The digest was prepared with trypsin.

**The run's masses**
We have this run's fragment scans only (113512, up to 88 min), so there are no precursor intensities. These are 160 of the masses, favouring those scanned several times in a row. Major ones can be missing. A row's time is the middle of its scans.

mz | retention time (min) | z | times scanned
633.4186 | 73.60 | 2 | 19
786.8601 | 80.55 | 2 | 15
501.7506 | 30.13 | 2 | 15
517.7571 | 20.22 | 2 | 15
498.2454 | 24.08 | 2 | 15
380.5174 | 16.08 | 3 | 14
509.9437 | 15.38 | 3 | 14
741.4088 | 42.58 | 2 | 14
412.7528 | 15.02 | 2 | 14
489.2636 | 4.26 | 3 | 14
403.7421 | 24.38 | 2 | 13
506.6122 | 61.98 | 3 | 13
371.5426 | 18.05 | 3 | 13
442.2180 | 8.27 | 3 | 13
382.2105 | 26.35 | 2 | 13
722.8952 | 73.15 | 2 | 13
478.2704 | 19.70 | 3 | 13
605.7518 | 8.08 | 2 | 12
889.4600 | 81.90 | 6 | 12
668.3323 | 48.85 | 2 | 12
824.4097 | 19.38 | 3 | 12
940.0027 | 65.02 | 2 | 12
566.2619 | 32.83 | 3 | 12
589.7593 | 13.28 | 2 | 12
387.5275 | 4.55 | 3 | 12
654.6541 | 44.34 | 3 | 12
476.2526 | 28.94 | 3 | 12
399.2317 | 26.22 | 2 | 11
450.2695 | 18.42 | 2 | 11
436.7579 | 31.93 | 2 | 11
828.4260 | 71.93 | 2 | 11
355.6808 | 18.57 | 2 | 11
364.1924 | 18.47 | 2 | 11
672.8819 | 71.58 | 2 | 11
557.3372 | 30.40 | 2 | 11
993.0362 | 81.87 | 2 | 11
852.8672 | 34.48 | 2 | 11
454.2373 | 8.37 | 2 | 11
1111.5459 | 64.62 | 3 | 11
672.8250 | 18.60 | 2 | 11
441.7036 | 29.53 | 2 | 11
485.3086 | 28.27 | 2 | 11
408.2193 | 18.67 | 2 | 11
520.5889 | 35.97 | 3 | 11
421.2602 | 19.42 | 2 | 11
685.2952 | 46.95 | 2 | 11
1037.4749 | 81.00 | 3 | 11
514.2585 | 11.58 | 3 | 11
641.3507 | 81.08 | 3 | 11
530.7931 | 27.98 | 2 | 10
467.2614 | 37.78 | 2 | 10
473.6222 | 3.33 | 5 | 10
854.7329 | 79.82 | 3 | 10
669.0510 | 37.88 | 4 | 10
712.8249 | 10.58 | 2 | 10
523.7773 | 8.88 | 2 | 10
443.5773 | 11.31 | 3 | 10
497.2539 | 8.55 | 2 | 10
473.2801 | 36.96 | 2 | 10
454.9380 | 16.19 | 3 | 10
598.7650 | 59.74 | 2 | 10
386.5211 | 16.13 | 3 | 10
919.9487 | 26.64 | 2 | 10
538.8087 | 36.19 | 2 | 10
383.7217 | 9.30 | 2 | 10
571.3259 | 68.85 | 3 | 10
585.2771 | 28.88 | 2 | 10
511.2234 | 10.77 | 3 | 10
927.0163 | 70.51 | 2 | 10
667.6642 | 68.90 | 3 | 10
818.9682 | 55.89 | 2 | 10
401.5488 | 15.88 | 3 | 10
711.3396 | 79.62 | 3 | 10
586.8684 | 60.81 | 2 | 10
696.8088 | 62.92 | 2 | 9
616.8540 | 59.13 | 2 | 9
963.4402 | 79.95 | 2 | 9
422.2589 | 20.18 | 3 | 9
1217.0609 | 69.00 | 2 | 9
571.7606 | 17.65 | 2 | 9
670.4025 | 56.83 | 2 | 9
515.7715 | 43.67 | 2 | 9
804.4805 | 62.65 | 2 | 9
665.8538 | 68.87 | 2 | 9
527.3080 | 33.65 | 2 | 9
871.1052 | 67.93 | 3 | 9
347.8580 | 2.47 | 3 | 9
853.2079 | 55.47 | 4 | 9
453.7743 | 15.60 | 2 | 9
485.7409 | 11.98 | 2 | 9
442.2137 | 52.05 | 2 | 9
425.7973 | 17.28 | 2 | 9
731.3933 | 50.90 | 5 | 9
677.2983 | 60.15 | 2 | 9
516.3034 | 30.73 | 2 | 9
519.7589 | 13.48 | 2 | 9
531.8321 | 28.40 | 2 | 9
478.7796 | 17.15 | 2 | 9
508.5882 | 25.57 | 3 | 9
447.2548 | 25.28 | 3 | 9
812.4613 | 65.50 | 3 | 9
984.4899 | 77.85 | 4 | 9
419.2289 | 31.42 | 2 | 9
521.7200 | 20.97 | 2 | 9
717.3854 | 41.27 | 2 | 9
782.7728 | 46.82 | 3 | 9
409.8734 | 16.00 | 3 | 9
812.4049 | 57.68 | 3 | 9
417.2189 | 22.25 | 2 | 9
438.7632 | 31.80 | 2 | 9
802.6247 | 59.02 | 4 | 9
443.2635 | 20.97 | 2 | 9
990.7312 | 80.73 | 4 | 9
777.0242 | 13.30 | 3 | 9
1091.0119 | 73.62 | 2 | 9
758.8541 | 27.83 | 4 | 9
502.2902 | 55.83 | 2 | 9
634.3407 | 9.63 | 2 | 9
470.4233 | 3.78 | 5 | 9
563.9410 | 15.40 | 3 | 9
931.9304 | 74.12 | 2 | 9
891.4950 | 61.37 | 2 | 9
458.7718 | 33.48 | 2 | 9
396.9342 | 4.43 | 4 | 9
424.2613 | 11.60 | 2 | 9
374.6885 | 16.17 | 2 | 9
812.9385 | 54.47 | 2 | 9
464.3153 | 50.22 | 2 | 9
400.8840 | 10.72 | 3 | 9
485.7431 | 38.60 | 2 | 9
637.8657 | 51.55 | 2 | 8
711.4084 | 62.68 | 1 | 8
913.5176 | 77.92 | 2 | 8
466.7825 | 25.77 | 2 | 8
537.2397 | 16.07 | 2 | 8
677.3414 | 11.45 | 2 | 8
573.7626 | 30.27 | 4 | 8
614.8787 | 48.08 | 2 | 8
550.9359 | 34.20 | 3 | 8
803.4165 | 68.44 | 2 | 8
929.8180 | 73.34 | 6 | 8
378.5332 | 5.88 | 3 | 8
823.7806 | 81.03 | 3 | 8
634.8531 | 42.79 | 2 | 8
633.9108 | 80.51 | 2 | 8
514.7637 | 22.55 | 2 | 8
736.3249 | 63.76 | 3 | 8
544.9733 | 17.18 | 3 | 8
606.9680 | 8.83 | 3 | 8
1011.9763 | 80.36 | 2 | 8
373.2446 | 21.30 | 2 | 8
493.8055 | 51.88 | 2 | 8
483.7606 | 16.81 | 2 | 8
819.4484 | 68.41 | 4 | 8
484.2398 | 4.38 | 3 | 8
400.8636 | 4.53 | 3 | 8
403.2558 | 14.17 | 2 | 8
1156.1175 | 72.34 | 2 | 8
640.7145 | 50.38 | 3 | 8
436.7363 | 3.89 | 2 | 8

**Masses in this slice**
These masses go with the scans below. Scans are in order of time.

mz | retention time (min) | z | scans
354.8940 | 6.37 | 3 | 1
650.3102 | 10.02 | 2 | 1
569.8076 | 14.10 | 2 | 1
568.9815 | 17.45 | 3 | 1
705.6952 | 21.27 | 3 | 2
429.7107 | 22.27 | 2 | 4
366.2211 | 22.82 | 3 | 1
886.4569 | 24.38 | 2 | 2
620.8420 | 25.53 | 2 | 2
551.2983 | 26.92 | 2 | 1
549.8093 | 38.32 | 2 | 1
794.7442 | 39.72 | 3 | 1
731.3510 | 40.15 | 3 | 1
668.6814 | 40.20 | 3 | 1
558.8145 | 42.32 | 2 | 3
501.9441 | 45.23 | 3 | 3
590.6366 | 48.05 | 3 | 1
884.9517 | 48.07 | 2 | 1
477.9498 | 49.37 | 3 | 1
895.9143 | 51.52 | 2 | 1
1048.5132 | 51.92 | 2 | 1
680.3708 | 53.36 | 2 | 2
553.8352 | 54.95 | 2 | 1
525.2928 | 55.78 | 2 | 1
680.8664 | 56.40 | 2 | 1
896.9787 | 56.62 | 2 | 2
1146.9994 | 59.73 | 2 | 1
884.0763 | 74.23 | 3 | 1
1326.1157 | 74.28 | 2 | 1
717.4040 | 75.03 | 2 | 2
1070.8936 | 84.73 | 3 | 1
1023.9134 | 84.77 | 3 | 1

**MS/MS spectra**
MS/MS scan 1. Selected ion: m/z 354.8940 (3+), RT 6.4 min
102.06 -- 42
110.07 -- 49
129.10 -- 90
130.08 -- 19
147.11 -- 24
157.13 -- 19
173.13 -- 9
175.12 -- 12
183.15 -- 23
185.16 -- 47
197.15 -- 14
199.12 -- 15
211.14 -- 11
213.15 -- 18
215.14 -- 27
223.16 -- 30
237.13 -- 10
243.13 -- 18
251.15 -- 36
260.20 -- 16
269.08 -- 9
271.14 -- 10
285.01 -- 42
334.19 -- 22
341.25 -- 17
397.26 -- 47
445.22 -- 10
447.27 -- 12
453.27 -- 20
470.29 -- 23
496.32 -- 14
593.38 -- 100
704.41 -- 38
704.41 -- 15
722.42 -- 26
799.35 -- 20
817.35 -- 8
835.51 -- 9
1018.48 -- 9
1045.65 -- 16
Leading candidate: KVIEPVHIK
Probability correct: 99%
Annotated peaks:
y5: 593.38
y1-H2O: 129.10
immonium H: 110.07
y3: 397.26
y6-H2O: 704.41
y6: 722.42
y1: 147.11
b4: 470.29
internal-PVH: 334.19
b4-NH3: 453.27
b3: 341.25
y2: 260.20
y4: 496.32
b2-NH3: 211.14
y7: 835.51

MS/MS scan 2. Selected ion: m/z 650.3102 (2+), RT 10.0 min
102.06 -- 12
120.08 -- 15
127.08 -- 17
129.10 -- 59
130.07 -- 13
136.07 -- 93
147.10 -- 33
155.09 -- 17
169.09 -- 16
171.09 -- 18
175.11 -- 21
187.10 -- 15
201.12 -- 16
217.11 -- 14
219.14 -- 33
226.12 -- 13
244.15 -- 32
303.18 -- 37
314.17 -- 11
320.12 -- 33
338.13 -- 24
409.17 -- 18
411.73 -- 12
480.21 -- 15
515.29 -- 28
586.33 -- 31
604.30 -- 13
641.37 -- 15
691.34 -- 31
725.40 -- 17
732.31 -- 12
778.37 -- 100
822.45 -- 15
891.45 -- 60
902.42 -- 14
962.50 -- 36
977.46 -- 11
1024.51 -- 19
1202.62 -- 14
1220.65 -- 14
Leading candidate: SSYALSSSVDQR
Probability correct: 99%
Annotated peaks:
y7: 778.37
immonium Y: 136.07
y8: 891.45
y2: 303.18
b3-H2O: 320.12
y6: 691.34
b3: 338.13
b4: 409.17
y5: 604.30

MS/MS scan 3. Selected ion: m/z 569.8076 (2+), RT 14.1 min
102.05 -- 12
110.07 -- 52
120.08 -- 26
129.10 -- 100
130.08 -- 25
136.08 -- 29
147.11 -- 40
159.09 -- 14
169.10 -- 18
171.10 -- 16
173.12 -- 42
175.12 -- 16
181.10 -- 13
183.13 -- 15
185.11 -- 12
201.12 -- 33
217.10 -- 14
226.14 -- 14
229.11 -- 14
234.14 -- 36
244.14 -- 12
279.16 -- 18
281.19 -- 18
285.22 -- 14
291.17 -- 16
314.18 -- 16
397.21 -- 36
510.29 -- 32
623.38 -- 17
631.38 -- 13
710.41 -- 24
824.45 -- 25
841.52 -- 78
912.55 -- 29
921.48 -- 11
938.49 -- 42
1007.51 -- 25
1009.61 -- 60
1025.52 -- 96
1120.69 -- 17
Leading candidate: ISNNSLLYSK
Probability correct: 99%
Annotated peaks:
y9: 1025.52
y8: 938.49
y3: 397.21
y2: 234.14
b2: 201.12
y4: 510.29
immonium Y: 136.08
y7: 824.45
y6: 710.41
y5: 623.38
y8-NH3: 921.48

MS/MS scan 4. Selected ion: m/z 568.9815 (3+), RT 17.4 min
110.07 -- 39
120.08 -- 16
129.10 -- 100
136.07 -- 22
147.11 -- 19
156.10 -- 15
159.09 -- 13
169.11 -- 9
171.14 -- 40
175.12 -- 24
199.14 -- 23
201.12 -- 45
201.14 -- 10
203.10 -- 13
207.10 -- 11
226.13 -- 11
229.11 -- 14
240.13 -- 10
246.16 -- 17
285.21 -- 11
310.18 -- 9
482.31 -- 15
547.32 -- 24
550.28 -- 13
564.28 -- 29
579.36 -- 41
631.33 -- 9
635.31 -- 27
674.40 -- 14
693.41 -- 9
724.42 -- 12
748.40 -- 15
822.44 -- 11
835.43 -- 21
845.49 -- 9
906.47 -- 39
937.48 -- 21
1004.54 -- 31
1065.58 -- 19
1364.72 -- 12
Leading candidate: GAVLAVEKDENPPPIR
Probability correct: 99%
Annotated peaks:
y5: 579.36
y1: 175.12
y8: 937.48
y9: 1065.58
y4: 482.31
y12: 1364.72
y7: 822.44
y6: 693.41
Further peaks fit a co-eluting peptide: EVASLAPYER (2+, m/z 567.79): y4 564.28, y5 635.31, y6 748.40, y7 835.43, y8 906.47

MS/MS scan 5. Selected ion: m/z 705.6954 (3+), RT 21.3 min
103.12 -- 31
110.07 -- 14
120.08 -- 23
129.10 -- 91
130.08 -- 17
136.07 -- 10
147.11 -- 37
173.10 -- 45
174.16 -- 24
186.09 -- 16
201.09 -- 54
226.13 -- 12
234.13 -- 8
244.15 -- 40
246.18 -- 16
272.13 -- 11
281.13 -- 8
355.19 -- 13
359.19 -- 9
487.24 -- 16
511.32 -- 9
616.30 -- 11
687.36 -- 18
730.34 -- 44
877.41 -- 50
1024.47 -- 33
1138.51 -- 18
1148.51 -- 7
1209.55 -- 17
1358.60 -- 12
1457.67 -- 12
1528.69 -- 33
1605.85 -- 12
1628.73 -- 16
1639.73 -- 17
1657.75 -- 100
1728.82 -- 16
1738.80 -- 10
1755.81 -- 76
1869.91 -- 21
Leading candidate: KDEHYAIDRDDVAEVIVK
Probability correct: 90%
Annotated peaks:
b14: 1657.75
y1-H2O: 129.10
y1: 147.11
b13: 1528.69
b16: 1869.91
b14-H2O: 1639.73
y2: 246.18
immonium H: 110.07
y14: 1605.85
b11: 1358.60
b12: 1457.67
immonium Y: 136.07
b15-H2O: 1738.80
Further peaks fit a co-eluting peptide: AEANFFNEDQPK (2+, m/z 705.32): y5 616.30, y6 730.34, y7 877.41, y8 1024.47, y9 1138.51, y10 1209.55

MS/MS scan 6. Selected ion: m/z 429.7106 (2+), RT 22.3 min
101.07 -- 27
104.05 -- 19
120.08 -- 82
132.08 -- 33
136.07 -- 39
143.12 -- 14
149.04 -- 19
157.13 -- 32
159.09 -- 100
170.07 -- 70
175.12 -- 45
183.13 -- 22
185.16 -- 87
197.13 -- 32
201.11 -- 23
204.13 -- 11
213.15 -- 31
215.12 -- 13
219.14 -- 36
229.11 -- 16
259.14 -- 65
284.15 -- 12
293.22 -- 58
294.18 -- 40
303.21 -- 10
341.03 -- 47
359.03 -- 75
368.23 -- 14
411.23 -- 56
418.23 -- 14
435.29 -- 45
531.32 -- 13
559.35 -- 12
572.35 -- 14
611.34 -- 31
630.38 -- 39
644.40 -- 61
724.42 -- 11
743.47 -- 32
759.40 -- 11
Leading candidate: not identified

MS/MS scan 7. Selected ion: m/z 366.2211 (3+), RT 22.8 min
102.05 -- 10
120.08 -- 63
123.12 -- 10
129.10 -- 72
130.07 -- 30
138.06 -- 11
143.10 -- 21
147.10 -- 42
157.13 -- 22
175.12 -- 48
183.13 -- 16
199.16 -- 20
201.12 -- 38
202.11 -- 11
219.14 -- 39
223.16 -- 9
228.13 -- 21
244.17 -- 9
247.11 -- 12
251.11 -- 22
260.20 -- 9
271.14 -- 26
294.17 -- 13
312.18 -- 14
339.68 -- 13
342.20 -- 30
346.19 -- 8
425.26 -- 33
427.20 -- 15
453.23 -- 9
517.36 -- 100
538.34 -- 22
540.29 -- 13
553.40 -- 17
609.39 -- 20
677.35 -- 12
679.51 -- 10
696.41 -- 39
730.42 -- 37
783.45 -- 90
Leading candidate: LSISSAIIHR
Probability correct: 99%
Annotated peaks:
y7: 783.45
y1: 175.12
y6: 696.41
b2: 201.12
y3: 425.26
y4: 538.34
y5: 609.39
y2: 312.18
y2-H2O: 294.17
Further peaks fit a co-eluting peptide: ILDLVPEHIHDR (4+, m/z 364.95): b3 342.20, y3 427.20, y4 540.29, y5 677.35

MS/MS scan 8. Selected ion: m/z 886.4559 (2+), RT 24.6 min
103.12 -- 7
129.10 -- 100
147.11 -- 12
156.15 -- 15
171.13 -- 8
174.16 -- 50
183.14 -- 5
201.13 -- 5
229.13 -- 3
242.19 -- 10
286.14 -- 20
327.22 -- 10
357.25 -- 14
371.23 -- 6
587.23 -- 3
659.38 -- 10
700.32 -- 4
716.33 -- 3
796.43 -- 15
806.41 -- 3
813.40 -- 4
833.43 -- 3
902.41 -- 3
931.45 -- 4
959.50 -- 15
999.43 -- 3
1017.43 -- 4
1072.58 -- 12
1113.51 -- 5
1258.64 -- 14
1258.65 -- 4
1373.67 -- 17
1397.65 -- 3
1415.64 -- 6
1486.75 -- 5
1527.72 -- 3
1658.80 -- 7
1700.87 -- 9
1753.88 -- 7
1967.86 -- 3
Leading candidate: IGDIDGELYHSSQPLK
Probability correct: 90%
Annotated peaks:
y1-H2O: 129.10
b3: 286.14
y12: 1373.67
y7: 796.43
y8: 959.50
y11: 1258.64
y3: 357.25
y1: 147.11
y9: 1072.58
y6: 659.38
y2-H2O: 242.19
y15: 1658.80
b13: 1415.64
y13: 1486.75
b10: 1113.51
b7: 700.32
b8: 813.40
b13-H2O: 1397.65

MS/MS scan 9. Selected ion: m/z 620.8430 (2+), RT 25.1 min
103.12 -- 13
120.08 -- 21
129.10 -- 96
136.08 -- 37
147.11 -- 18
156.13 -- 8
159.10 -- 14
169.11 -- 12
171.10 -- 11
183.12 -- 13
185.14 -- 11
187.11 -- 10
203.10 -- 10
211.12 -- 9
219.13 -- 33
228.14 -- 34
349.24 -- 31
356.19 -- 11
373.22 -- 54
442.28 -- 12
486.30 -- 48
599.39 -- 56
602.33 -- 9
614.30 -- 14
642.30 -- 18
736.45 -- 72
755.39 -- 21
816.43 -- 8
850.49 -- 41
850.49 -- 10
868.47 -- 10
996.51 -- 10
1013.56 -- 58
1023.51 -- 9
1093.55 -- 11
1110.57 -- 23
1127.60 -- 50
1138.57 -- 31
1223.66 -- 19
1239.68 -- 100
Leading candidate: INYNHLLPTR
Probability correct: 99%
Annotated peaks:
y6: 736.45
y8: 1013.56
y5: 599.39
y3: 373.22
y9: 1127.60
y4: 486.30
y7: 850.49
immonium Y: 136.08
b2: 228.14
y9-NH3: 1110.57
b6: 755.39
b5: 642.30
a5: 614.30
y3-NH3: 356.19
b7: 868.47

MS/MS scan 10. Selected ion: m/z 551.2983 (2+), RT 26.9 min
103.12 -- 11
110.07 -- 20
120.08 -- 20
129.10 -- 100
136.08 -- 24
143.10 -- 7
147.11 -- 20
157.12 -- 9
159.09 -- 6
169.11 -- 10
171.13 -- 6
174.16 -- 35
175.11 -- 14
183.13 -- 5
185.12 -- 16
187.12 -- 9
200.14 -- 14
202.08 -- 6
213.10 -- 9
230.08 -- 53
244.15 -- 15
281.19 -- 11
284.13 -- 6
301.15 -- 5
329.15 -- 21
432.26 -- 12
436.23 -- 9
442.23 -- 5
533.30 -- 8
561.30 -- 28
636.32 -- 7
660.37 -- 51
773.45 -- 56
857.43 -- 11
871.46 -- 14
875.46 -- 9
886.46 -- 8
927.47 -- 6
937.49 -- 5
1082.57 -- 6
Leading candidate: DNVLVEVSAR
Probability correct: 99%
Annotated peaks:
y7: 773.45
b2: 230.08
y6: 660.37
y5: 561.30
b3: 329.15
y4: 432.26
a2: 202.08
b4: 442.23
a3: 301.15

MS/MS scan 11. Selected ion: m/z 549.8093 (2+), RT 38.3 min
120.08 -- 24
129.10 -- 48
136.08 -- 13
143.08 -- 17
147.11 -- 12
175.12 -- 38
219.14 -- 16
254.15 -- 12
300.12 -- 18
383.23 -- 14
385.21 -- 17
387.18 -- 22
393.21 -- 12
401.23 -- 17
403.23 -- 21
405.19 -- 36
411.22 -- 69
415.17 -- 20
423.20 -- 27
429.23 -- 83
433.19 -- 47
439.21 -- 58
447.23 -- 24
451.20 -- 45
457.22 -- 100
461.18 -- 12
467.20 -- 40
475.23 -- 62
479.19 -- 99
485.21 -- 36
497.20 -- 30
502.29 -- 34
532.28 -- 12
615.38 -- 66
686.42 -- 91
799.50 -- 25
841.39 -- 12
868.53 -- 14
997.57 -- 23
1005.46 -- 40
Leading candidate: TES(-18.01)LALVIDR
Probability correct: 85%
Competing matches: something unlisted 15%
Annotated peaks:
y6: 686.42
y5: 615.38
y1: 175.12
y4: 502.29
y7: 799.50
y9: 997.57
y3: 403.23
b3: 300.12
y8: 868.53

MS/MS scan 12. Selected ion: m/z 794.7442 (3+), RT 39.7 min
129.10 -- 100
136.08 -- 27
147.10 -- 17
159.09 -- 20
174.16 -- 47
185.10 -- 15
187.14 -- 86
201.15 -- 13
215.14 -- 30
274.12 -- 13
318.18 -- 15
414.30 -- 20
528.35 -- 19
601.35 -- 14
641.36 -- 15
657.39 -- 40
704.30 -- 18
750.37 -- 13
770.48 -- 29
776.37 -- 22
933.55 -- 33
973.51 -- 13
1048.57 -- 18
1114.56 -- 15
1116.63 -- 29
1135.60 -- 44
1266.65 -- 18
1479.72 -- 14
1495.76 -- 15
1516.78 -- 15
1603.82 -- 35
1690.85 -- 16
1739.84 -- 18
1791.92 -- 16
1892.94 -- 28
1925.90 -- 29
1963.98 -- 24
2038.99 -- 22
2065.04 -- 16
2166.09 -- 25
Leading candidate: TLTTATTSPEFEKDQLWLNGK picked at isotope +2
Probability correct: 90%
Annotated peaks:
y13: 1603.82
b2: 215.14
y16: 1892.94
y19: 2166.09
y17: 1963.98
immonium W: 159.09
y14: 1690.85
y18: 2065.04
y3: 318.18
y8: 973.51

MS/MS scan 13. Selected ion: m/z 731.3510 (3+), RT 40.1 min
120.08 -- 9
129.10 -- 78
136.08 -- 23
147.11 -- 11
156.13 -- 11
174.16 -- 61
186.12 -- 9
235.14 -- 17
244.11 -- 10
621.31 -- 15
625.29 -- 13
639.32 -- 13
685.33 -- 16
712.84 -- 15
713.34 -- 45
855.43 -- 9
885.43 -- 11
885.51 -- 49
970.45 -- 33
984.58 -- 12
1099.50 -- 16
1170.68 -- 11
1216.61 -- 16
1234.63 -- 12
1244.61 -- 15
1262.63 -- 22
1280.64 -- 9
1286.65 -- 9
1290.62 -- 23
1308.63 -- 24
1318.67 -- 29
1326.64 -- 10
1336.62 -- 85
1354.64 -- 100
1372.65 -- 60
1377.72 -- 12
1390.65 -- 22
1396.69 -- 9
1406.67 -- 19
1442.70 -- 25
Leading candidate: VYDASSLLNEEN(+0.98)GNTTFSTK picked at isotope +1
Probability correct: 60%
Competing matches: something unlisted 40%
Annotated peaks:
y1-H2O: 129.10
y9: 970.45
immonium Y: 136.08
a2: 235.14
y10: 1099.50
y8: 855.43
immonium F: 120.08

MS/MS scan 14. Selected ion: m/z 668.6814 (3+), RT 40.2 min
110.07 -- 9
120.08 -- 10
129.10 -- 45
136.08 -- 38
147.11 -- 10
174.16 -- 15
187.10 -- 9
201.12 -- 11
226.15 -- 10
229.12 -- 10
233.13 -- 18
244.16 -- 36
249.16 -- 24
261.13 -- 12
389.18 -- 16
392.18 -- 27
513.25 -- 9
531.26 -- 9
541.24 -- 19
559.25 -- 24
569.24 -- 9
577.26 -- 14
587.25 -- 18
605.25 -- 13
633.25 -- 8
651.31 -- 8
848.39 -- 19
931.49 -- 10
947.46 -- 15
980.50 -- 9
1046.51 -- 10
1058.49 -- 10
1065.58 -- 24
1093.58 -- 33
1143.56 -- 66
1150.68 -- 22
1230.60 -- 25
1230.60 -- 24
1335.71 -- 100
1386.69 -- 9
Leading candidate: LYDLLGVSPDADDNQIKK
Probability correct: 90%
Annotated peaks:
y10: 1143.56
immonium Y: 136.08
b3: 392.18
y11: 1230.60
a2: 249.16
y8: 931.49
y1: 147.11
y9: 1046.51
y13: 1386.69

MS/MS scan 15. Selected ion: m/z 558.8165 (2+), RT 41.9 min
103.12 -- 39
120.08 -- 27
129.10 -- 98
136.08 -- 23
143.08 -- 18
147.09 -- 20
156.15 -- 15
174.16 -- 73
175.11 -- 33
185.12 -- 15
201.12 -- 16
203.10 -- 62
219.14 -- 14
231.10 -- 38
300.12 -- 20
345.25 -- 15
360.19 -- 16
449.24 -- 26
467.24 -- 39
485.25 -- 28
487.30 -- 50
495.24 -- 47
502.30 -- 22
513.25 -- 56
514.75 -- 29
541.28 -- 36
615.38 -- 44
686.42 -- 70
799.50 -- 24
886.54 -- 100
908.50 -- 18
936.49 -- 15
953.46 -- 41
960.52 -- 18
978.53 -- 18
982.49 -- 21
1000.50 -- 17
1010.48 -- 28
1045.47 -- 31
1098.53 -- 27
Relative to scan 11, this peptide measures about 18.01 Da heavier. Recurring here: that scan's y4, y5, y6 and y7. Moved by the same mass: that scan's y8 to 886.54.
Leading candidate: TESLALVIDR
Probability correct: 99%
Annotated peaks:
y8: 886.54
y6: 686.42
a2: 203.10
y5: 615.38
b2: 231.10
y7: 799.50
y4: 502.30
b3-H2O: 300.12

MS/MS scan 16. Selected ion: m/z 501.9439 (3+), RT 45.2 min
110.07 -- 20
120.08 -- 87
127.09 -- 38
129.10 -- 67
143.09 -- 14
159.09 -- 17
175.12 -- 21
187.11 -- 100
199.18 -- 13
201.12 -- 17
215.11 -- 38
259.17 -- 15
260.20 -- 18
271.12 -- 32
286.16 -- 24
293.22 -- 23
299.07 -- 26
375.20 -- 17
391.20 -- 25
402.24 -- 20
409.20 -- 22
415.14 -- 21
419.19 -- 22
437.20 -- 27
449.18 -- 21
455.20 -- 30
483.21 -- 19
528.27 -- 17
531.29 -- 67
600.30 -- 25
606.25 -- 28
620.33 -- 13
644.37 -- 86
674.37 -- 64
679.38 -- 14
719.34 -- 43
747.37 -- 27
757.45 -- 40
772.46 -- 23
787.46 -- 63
Leading candidate: AKDGEVFLLENLR
Probability correct: 99%
Annotated peaks:
immonium F: 120.08
y5: 644.37
y4: 531.29
y6: 757.45
b7: 747.37
b6: 600.30
y1: 175.12

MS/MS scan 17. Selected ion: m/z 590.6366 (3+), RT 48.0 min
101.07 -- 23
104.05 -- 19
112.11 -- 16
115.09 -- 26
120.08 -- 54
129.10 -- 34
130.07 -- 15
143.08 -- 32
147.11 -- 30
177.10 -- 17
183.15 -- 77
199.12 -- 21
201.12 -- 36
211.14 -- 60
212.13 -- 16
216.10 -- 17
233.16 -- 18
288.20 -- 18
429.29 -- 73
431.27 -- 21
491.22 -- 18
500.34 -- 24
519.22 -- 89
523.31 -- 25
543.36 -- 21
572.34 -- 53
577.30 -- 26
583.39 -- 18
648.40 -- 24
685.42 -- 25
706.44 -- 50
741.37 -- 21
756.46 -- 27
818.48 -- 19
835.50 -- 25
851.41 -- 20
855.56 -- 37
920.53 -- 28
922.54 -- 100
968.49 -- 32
Leading candidate: FSQYVQEMALGGPLTK picked at isotope +1
Probability correct: 60%
Competing matches: something unlisted 40%
Annotated peaks:
immonium F: 120.08
y6: 572.34
y8: 756.46
y7: 685.42
immonium Q: 101.07
immonium M: 104.05

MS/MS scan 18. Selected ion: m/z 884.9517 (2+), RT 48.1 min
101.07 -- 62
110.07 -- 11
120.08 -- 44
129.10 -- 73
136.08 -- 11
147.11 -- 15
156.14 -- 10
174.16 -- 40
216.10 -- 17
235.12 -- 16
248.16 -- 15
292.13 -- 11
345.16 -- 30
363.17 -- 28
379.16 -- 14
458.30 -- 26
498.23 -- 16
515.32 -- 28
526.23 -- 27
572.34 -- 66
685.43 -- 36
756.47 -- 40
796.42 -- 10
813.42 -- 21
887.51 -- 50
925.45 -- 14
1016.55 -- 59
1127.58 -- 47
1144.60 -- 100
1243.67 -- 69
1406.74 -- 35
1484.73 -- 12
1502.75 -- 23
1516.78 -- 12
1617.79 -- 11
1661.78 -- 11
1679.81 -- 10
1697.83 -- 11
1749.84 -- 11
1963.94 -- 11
Leading candidate: FSQYVQEMALGGPLTK
Probability correct: 99%
Annotated peaks:
y11: 1144.60
y12: 1243.67
y6: 572.34
immonium Q: 101.07
y10: 1016.55
y9: 887.51
y11-NH3: 1127.58
immonium F: 120.08
y8: 756.47
y7: 685.43
y13: 1406.74
b3-H2O: 345.16
b3: 363.17
y5: 515.32
b4: 526.23
y4: 458.30
a4: 498.23
y2: 248.16
internal-SQY: 379.16
y14-H2O: 1516.78
internal-QY: 292.13
immonium Y: 136.08

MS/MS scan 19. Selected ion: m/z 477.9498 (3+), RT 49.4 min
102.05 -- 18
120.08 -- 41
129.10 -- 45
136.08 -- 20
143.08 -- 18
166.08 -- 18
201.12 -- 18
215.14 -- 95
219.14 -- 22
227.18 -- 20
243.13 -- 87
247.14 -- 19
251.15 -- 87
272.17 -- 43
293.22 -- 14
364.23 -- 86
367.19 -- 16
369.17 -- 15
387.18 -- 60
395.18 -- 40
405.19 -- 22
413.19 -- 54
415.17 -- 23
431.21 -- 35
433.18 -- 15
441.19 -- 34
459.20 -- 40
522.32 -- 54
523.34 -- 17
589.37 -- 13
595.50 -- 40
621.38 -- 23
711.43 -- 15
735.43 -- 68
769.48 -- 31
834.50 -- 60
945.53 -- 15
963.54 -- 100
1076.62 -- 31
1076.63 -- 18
Leading candidate: LELLEVNVHLPR
Probability correct: 99%
Annotated peaks:
y8: 963.54
a2: 215.14
b2: 243.13
y6: 735.43
y7: 834.50
y4: 522.32
y2: 272.17
y9: 1076.62
y5: 621.38
immonium E: 102.05
y8-H2O: 945.53

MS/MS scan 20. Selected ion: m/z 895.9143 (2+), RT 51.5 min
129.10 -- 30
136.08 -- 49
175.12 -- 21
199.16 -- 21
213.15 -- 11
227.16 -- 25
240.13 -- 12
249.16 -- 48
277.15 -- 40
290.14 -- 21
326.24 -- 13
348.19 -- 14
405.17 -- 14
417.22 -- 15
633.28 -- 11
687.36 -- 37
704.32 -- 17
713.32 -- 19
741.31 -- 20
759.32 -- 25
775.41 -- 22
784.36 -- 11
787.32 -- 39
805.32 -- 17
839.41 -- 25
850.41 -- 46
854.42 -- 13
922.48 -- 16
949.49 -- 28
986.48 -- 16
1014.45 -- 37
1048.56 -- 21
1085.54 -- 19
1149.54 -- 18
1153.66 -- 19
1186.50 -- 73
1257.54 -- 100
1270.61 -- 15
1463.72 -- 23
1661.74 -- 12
Leading candidate: YLASVAGDYFALDDDR
Probability correct: 99%
Annotated peaks:
y11: 1257.54
y10: 1186.50
immonium Y: 136.08
a2: 249.16
b2: 277.15
y8: 1014.45
y2: 290.14
y1: 175.12
y13-H2O(2+): 713.32
y6: 704.32
b4-H2O: 417.22
b3: 348.19
y3: 405.17
y5: 633.28

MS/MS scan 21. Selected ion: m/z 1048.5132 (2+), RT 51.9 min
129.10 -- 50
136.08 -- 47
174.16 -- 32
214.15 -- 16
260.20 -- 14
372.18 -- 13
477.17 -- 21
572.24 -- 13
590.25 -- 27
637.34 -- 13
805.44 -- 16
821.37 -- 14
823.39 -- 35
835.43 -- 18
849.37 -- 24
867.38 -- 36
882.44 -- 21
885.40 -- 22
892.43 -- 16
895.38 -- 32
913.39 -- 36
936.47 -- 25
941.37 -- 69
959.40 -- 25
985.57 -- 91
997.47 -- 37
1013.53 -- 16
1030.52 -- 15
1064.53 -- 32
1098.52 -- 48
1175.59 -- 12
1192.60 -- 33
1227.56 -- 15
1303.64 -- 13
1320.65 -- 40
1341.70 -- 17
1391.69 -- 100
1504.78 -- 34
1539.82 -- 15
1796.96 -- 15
Leading candidate: SMEMLIAQQQLGEYELGR
Probability correct: 90%
Annotated peaks:
y12: 1391.69
immonium Y: 136.08
y11: 1320.65
y7: 823.39
y13: 1504.78
y10: 1192.60
y9: 1064.53
y8: 936.47
y5: 637.34
y11-NH3: 1303.64
y10-NH3: 1175.59

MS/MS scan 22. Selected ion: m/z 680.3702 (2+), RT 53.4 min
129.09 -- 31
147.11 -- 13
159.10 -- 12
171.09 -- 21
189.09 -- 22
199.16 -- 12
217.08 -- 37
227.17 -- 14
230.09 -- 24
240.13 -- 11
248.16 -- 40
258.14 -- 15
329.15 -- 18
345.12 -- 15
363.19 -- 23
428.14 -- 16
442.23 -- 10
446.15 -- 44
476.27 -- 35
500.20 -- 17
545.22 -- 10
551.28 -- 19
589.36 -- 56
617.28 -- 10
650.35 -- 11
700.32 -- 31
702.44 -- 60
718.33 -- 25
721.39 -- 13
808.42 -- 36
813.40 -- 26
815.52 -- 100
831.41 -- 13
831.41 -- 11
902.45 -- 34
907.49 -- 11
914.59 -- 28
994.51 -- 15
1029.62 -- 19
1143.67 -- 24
Leading candidate: TDNDVLIILDTK
Probability correct: 99%
Annotated peaks:
y7: 815.52
y6: 702.44
y5: 589.36
b4: 446.15
y2: 248.16
b2: 217.08
y4: 476.27
y8: 914.59
y10: 1143.67
y3: 363.19
a2: 189.09
y9: 1029.62
internal-NDV: 329.15
b4-H2O: 428.14
internal-LI: 227.17
y1: 147.11
internal-NDVL: 442.23
b5: 545.22

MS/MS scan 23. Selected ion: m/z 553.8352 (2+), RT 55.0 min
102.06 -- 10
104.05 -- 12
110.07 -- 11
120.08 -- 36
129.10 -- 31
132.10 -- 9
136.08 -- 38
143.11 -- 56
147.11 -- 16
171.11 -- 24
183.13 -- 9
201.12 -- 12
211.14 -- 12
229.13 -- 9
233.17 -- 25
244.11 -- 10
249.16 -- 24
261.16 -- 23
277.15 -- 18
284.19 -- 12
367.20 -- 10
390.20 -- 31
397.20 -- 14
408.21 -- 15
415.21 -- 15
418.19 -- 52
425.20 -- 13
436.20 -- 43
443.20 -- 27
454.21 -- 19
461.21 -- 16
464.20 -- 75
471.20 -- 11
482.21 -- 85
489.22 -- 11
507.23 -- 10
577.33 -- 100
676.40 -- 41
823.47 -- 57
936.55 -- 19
Leading candidate: GIIFVPLGYK
Probability correct: 99%
Annotated peaks:
y5: 577.33
y7: 823.47
y6: 676.40
immonium Y: 136.08
immonium F: 120.08
y1-H2O: 129.10
b2: 171.11
y8: 936.55
y1: 147.11
y3: 367.20

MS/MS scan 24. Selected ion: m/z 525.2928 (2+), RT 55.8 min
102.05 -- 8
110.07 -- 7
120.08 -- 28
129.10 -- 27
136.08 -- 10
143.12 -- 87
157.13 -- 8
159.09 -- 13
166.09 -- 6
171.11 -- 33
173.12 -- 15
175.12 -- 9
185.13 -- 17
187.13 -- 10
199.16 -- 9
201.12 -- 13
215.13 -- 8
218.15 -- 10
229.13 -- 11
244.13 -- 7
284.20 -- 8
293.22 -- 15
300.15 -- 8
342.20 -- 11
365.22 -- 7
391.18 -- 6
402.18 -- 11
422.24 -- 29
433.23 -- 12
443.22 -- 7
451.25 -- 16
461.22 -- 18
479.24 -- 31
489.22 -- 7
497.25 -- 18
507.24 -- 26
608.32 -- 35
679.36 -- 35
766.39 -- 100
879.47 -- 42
Leading candidate: GLLSAWGFAK
Probability correct: 99%
Annotated peaks:
y7: 766.39
y8: 879.47
y5: 608.32
y6: 679.36
b2: 171.11
y4: 422.24
immonium F: 120.08
y1-H2O: 129.10
immonium W: 159.09
y2-NH3: 201.12
internal-SAWG: 402.18
y2: 218.15
b3: 284.20
y3: 365.22
internal-WGF: 391.18

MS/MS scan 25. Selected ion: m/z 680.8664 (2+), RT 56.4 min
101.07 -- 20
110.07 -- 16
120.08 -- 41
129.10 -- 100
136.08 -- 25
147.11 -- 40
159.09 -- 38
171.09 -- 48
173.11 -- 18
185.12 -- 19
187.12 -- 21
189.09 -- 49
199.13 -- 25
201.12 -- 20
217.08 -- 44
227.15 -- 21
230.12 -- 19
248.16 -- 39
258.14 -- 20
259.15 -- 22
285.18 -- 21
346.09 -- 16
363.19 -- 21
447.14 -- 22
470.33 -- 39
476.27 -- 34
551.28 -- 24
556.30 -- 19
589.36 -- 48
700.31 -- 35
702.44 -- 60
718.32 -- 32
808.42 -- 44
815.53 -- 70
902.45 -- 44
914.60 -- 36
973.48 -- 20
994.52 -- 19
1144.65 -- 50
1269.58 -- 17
Compared with scan 22, this peptide measures about 0.99 Da heavier. The peaks in common include that scan's y1, y2, y3, y4, y5, y6, y7 and y8. Moved by the same mass: scan 22's b4 to 447.14, y10 to 1144.65.
Leading candidate: TDN(+0.98)DVLIILDTK
Probability correct: 98%
Annotated peaks:
y7: 815.53
y6: 702.44
y10: 1144.65
a2: 189.09
y5: 589.36
b2: 217.08
y1: 147.11
y2: 248.16
y8: 914.60
y4: 476.27
b4: 447.14
y3: 363.19
internal-DN(+0.98)D: 346.09

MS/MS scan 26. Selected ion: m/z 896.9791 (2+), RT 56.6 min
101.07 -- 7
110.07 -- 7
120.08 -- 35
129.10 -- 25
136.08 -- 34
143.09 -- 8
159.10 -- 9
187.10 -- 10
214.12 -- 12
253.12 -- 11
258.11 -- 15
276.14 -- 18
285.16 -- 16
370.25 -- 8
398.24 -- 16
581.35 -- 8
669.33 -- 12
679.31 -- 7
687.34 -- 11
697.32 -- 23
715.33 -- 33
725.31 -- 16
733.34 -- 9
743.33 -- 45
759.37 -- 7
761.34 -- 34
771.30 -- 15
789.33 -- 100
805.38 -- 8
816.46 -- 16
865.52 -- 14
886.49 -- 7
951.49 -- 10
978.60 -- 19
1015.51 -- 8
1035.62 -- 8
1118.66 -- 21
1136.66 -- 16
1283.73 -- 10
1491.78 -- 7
Leading candidate: AAAALKPELLGTFQEYA
Probability correct: 99%
Annotated peaks:
immonium F: 120.08
immonium Y: 136.08
b12-H2O: 1118.66
b10: 978.60
b5: 398.24
b4: 285.16
b12: 1136.66
b9: 865.52
b3: 214.12
y2: 253.12
b13: 1283.73
a5: 370.25
b11: 1035.62
immonium Q: 101.07
y13-NH3: 1491.78

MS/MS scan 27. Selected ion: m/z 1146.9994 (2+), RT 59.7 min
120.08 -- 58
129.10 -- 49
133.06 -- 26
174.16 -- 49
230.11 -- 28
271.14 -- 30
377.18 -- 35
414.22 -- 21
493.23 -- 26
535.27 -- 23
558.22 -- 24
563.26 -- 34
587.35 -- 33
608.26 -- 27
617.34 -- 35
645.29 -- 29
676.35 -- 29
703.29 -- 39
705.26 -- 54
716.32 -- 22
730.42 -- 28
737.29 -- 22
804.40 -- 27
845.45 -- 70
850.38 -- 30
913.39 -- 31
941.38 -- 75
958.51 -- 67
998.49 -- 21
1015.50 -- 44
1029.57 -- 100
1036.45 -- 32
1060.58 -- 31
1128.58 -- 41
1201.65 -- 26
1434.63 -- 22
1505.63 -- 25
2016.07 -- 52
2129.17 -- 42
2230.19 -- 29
Leading candidate: SLFGGYVAWEM(+15.99)GELEDGSDSK
Probability correct: 90%
Annotated peaks:
immonium F: 120.08
y1-H2O: 129.10
y10: 1036.45
y8: 850.38
y6: 608.26
y5: 493.23
y7: 737.29

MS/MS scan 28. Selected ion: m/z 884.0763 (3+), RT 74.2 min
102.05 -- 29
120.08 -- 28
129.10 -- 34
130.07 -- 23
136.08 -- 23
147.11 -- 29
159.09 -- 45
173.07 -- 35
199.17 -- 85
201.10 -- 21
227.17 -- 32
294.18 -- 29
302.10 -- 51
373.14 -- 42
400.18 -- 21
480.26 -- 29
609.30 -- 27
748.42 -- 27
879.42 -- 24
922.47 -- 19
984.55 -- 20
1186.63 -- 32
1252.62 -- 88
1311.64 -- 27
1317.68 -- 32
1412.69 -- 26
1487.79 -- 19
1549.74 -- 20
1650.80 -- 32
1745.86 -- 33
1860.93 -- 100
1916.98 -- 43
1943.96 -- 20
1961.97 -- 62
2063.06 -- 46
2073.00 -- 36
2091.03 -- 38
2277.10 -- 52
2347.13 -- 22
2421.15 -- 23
Leading candidate: EGEAWETPLSHTFNAEQIEWFK picked at isotope +1
Probability correct: 85%
Competing matches: something unlisted 15%
Annotated peaks:
immonium W: 159.09
y3: 480.26
a1: 102.05
y2: 294.18
immonium F: 120.08
y4: 609.30
y10: 1311.64
y11: 1412.69
y12: 1549.74

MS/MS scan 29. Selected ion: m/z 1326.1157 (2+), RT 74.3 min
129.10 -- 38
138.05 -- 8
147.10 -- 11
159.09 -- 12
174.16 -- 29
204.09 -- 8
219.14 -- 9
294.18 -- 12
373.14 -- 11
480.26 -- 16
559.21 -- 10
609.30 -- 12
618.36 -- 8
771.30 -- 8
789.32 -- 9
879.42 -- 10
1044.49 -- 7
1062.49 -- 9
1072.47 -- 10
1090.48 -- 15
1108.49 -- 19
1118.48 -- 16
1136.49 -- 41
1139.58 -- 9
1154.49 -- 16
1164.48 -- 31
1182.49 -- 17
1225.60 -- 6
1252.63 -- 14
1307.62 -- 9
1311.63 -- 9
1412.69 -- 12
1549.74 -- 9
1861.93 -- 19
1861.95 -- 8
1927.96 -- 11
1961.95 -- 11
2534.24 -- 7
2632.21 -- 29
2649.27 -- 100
Leading candidate: EGEAWETPLSHTFNAEQIEWFK picked at isotope +2
Probability correct: 90%
Annotated peaks:
y1-H2O: 129.10
y3: 480.26
immonium W: 159.09
y2: 294.18
y11: 1412.69
y4: 609.30
y12: 1549.74
y10: 1311.63

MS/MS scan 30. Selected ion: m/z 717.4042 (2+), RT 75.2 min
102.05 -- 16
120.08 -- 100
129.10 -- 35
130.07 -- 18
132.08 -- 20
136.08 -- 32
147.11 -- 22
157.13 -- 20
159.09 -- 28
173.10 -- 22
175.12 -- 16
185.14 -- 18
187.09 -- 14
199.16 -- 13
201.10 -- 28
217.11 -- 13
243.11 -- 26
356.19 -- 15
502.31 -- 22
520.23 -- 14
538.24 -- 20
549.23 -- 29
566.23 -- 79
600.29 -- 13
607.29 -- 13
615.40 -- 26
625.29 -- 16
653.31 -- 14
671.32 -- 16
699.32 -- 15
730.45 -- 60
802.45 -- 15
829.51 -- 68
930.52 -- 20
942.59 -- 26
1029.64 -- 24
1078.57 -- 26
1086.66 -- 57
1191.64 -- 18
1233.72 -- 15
Leading candidate: EAFGSLVDIIITR
Probability correct: 99%
Annotated peaks:
immonium F: 120.08
y7: 829.51
y6: 730.45
y10: 1086.66
y8: 942.59
y1: 175.12
a1: 102.05
y11: 1233.72

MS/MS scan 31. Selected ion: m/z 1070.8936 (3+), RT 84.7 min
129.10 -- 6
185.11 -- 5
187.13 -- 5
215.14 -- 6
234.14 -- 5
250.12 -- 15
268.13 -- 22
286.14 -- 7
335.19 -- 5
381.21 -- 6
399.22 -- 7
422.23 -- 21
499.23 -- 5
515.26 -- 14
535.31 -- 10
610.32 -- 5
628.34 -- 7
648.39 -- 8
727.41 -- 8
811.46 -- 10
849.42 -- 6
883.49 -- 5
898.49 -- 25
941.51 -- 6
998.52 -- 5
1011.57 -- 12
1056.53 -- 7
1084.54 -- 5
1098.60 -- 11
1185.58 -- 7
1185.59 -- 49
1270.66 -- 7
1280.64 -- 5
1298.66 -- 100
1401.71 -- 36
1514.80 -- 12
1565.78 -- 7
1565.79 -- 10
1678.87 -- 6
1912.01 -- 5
Leading candidate: LTAYELLHDEIPSTLITDSSISYLISTSK
Probability correct: 99%
Annotated peaks:
b11: 1298.66
y13: 1401.71
y8: 898.49
y4: 422.23
y9: 1011.57
y14: 1514.80
y10: 1098.60
y5: 535.31
b14-H2O: 1565.79
y7: 811.46
y6: 648.39
internal-PST: 286.14
b10: 1185.58
internal-IPST: 399.22
b9: 1056.53
b2: 215.14
b15-H2O: 1678.87
b8: 941.51
y3: 335.19
y2: 234.14
b11-H2O: 1280.64

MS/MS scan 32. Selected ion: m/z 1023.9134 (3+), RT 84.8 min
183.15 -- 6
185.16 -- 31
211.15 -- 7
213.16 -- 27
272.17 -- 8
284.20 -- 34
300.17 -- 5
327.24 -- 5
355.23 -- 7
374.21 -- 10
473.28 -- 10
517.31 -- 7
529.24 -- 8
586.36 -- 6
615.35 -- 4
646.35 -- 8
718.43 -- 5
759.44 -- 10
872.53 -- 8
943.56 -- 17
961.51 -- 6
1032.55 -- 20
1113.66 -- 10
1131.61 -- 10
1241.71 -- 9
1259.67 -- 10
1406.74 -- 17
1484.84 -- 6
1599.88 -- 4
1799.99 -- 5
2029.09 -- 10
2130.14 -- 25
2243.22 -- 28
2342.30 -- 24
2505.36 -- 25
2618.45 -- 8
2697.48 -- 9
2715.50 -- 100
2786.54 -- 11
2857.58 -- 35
Leading candidate: LVAAPLYVITTQSLDKDQGIALLESAIAR
Probability correct: 99%
Annotated peaks:
y25: 2715.50
y27: 2857.58
b3: 284.20
a2: 185.16
y21: 2243.22
b2: 213.16
y23: 2505.36
y20: 2130.14
y22: 2342.30
y9: 943.56
y26: 2786.54
y7: 759.44
internal-PLYV: 473.28
y19: 2029.09
y11: 1113.66
internal-PLY: 374.21
y12: 1241.71
y25-H2O: 2697.48
y8: 872.53
y24: 2618.45
y6: 646.35
b4: 355.23
y5: 517.31
internal-PLYVI: 586.36
y14: 1484.84
a4: 327.24
y17: 1799.99
y15: 1599.88

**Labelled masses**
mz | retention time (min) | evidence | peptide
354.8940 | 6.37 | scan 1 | KVIEPVHIK
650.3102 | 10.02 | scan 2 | SSYALSSSVDQR
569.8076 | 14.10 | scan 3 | ISNNSLLYSK
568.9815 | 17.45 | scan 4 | GAVLAVEKDENPPPIR
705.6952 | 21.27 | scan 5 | KDEHYAIDRDDVAEVIVK
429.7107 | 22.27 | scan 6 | unassigned
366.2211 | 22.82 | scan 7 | LSISSAIIHR
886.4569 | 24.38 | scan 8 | IGDIDGELYHSSQPLK
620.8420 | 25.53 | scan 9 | INYNHLLPTR
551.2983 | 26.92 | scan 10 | DNVLVEVSAR
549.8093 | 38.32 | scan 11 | TES(-18.01)LALVIDR
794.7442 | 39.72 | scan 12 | TLTTATTSPEFEKDQLWLNGK picked at isotope +2
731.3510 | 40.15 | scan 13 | VYDASSLLNEEN(+0.98)GNTTFSTK picked at isotope +1 (uncertain)
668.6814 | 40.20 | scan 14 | LYDLLGVSPDADDNQIKK
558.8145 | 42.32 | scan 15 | TESLALVIDR
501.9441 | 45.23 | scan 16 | AKDGEVFLLENLR
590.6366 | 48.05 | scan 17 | FSQYVQEMALGGPLTK picked at isotope +1 (uncertain)
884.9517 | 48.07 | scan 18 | FSQYVQEMALGGPLTK
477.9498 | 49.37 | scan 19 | LELLEVNVHLPR
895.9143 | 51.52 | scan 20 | YLASVAGDYFALDDDR
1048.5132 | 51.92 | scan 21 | SMEMLIAQQQLGEYELGR
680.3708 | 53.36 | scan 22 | TDNDVLIILDTK
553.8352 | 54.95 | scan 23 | GIIFVPLGYK
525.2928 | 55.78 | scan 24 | GLLSAWGFAK
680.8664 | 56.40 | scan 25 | TDN(+0.98)DVLIILDTK
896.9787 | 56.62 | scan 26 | AAAALKPELLGTFQEYA
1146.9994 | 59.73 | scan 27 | SLFGGYVAWEM(+15.99)GELEDGSDSK
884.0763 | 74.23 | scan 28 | EGEAWETPLSHTFNAEQIEWFK picked at isotope +1
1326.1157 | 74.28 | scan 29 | EGEAWETPLSHTFNAEQIEWFK picked at isotope +2
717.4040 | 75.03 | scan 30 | EAFGSLVDIIITR
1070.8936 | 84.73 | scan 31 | LTAYELLHDEIPSTLITDSSISYLISTSK
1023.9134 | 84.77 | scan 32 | LVAAPLYVITTQSLDKDQGIALLESAIAR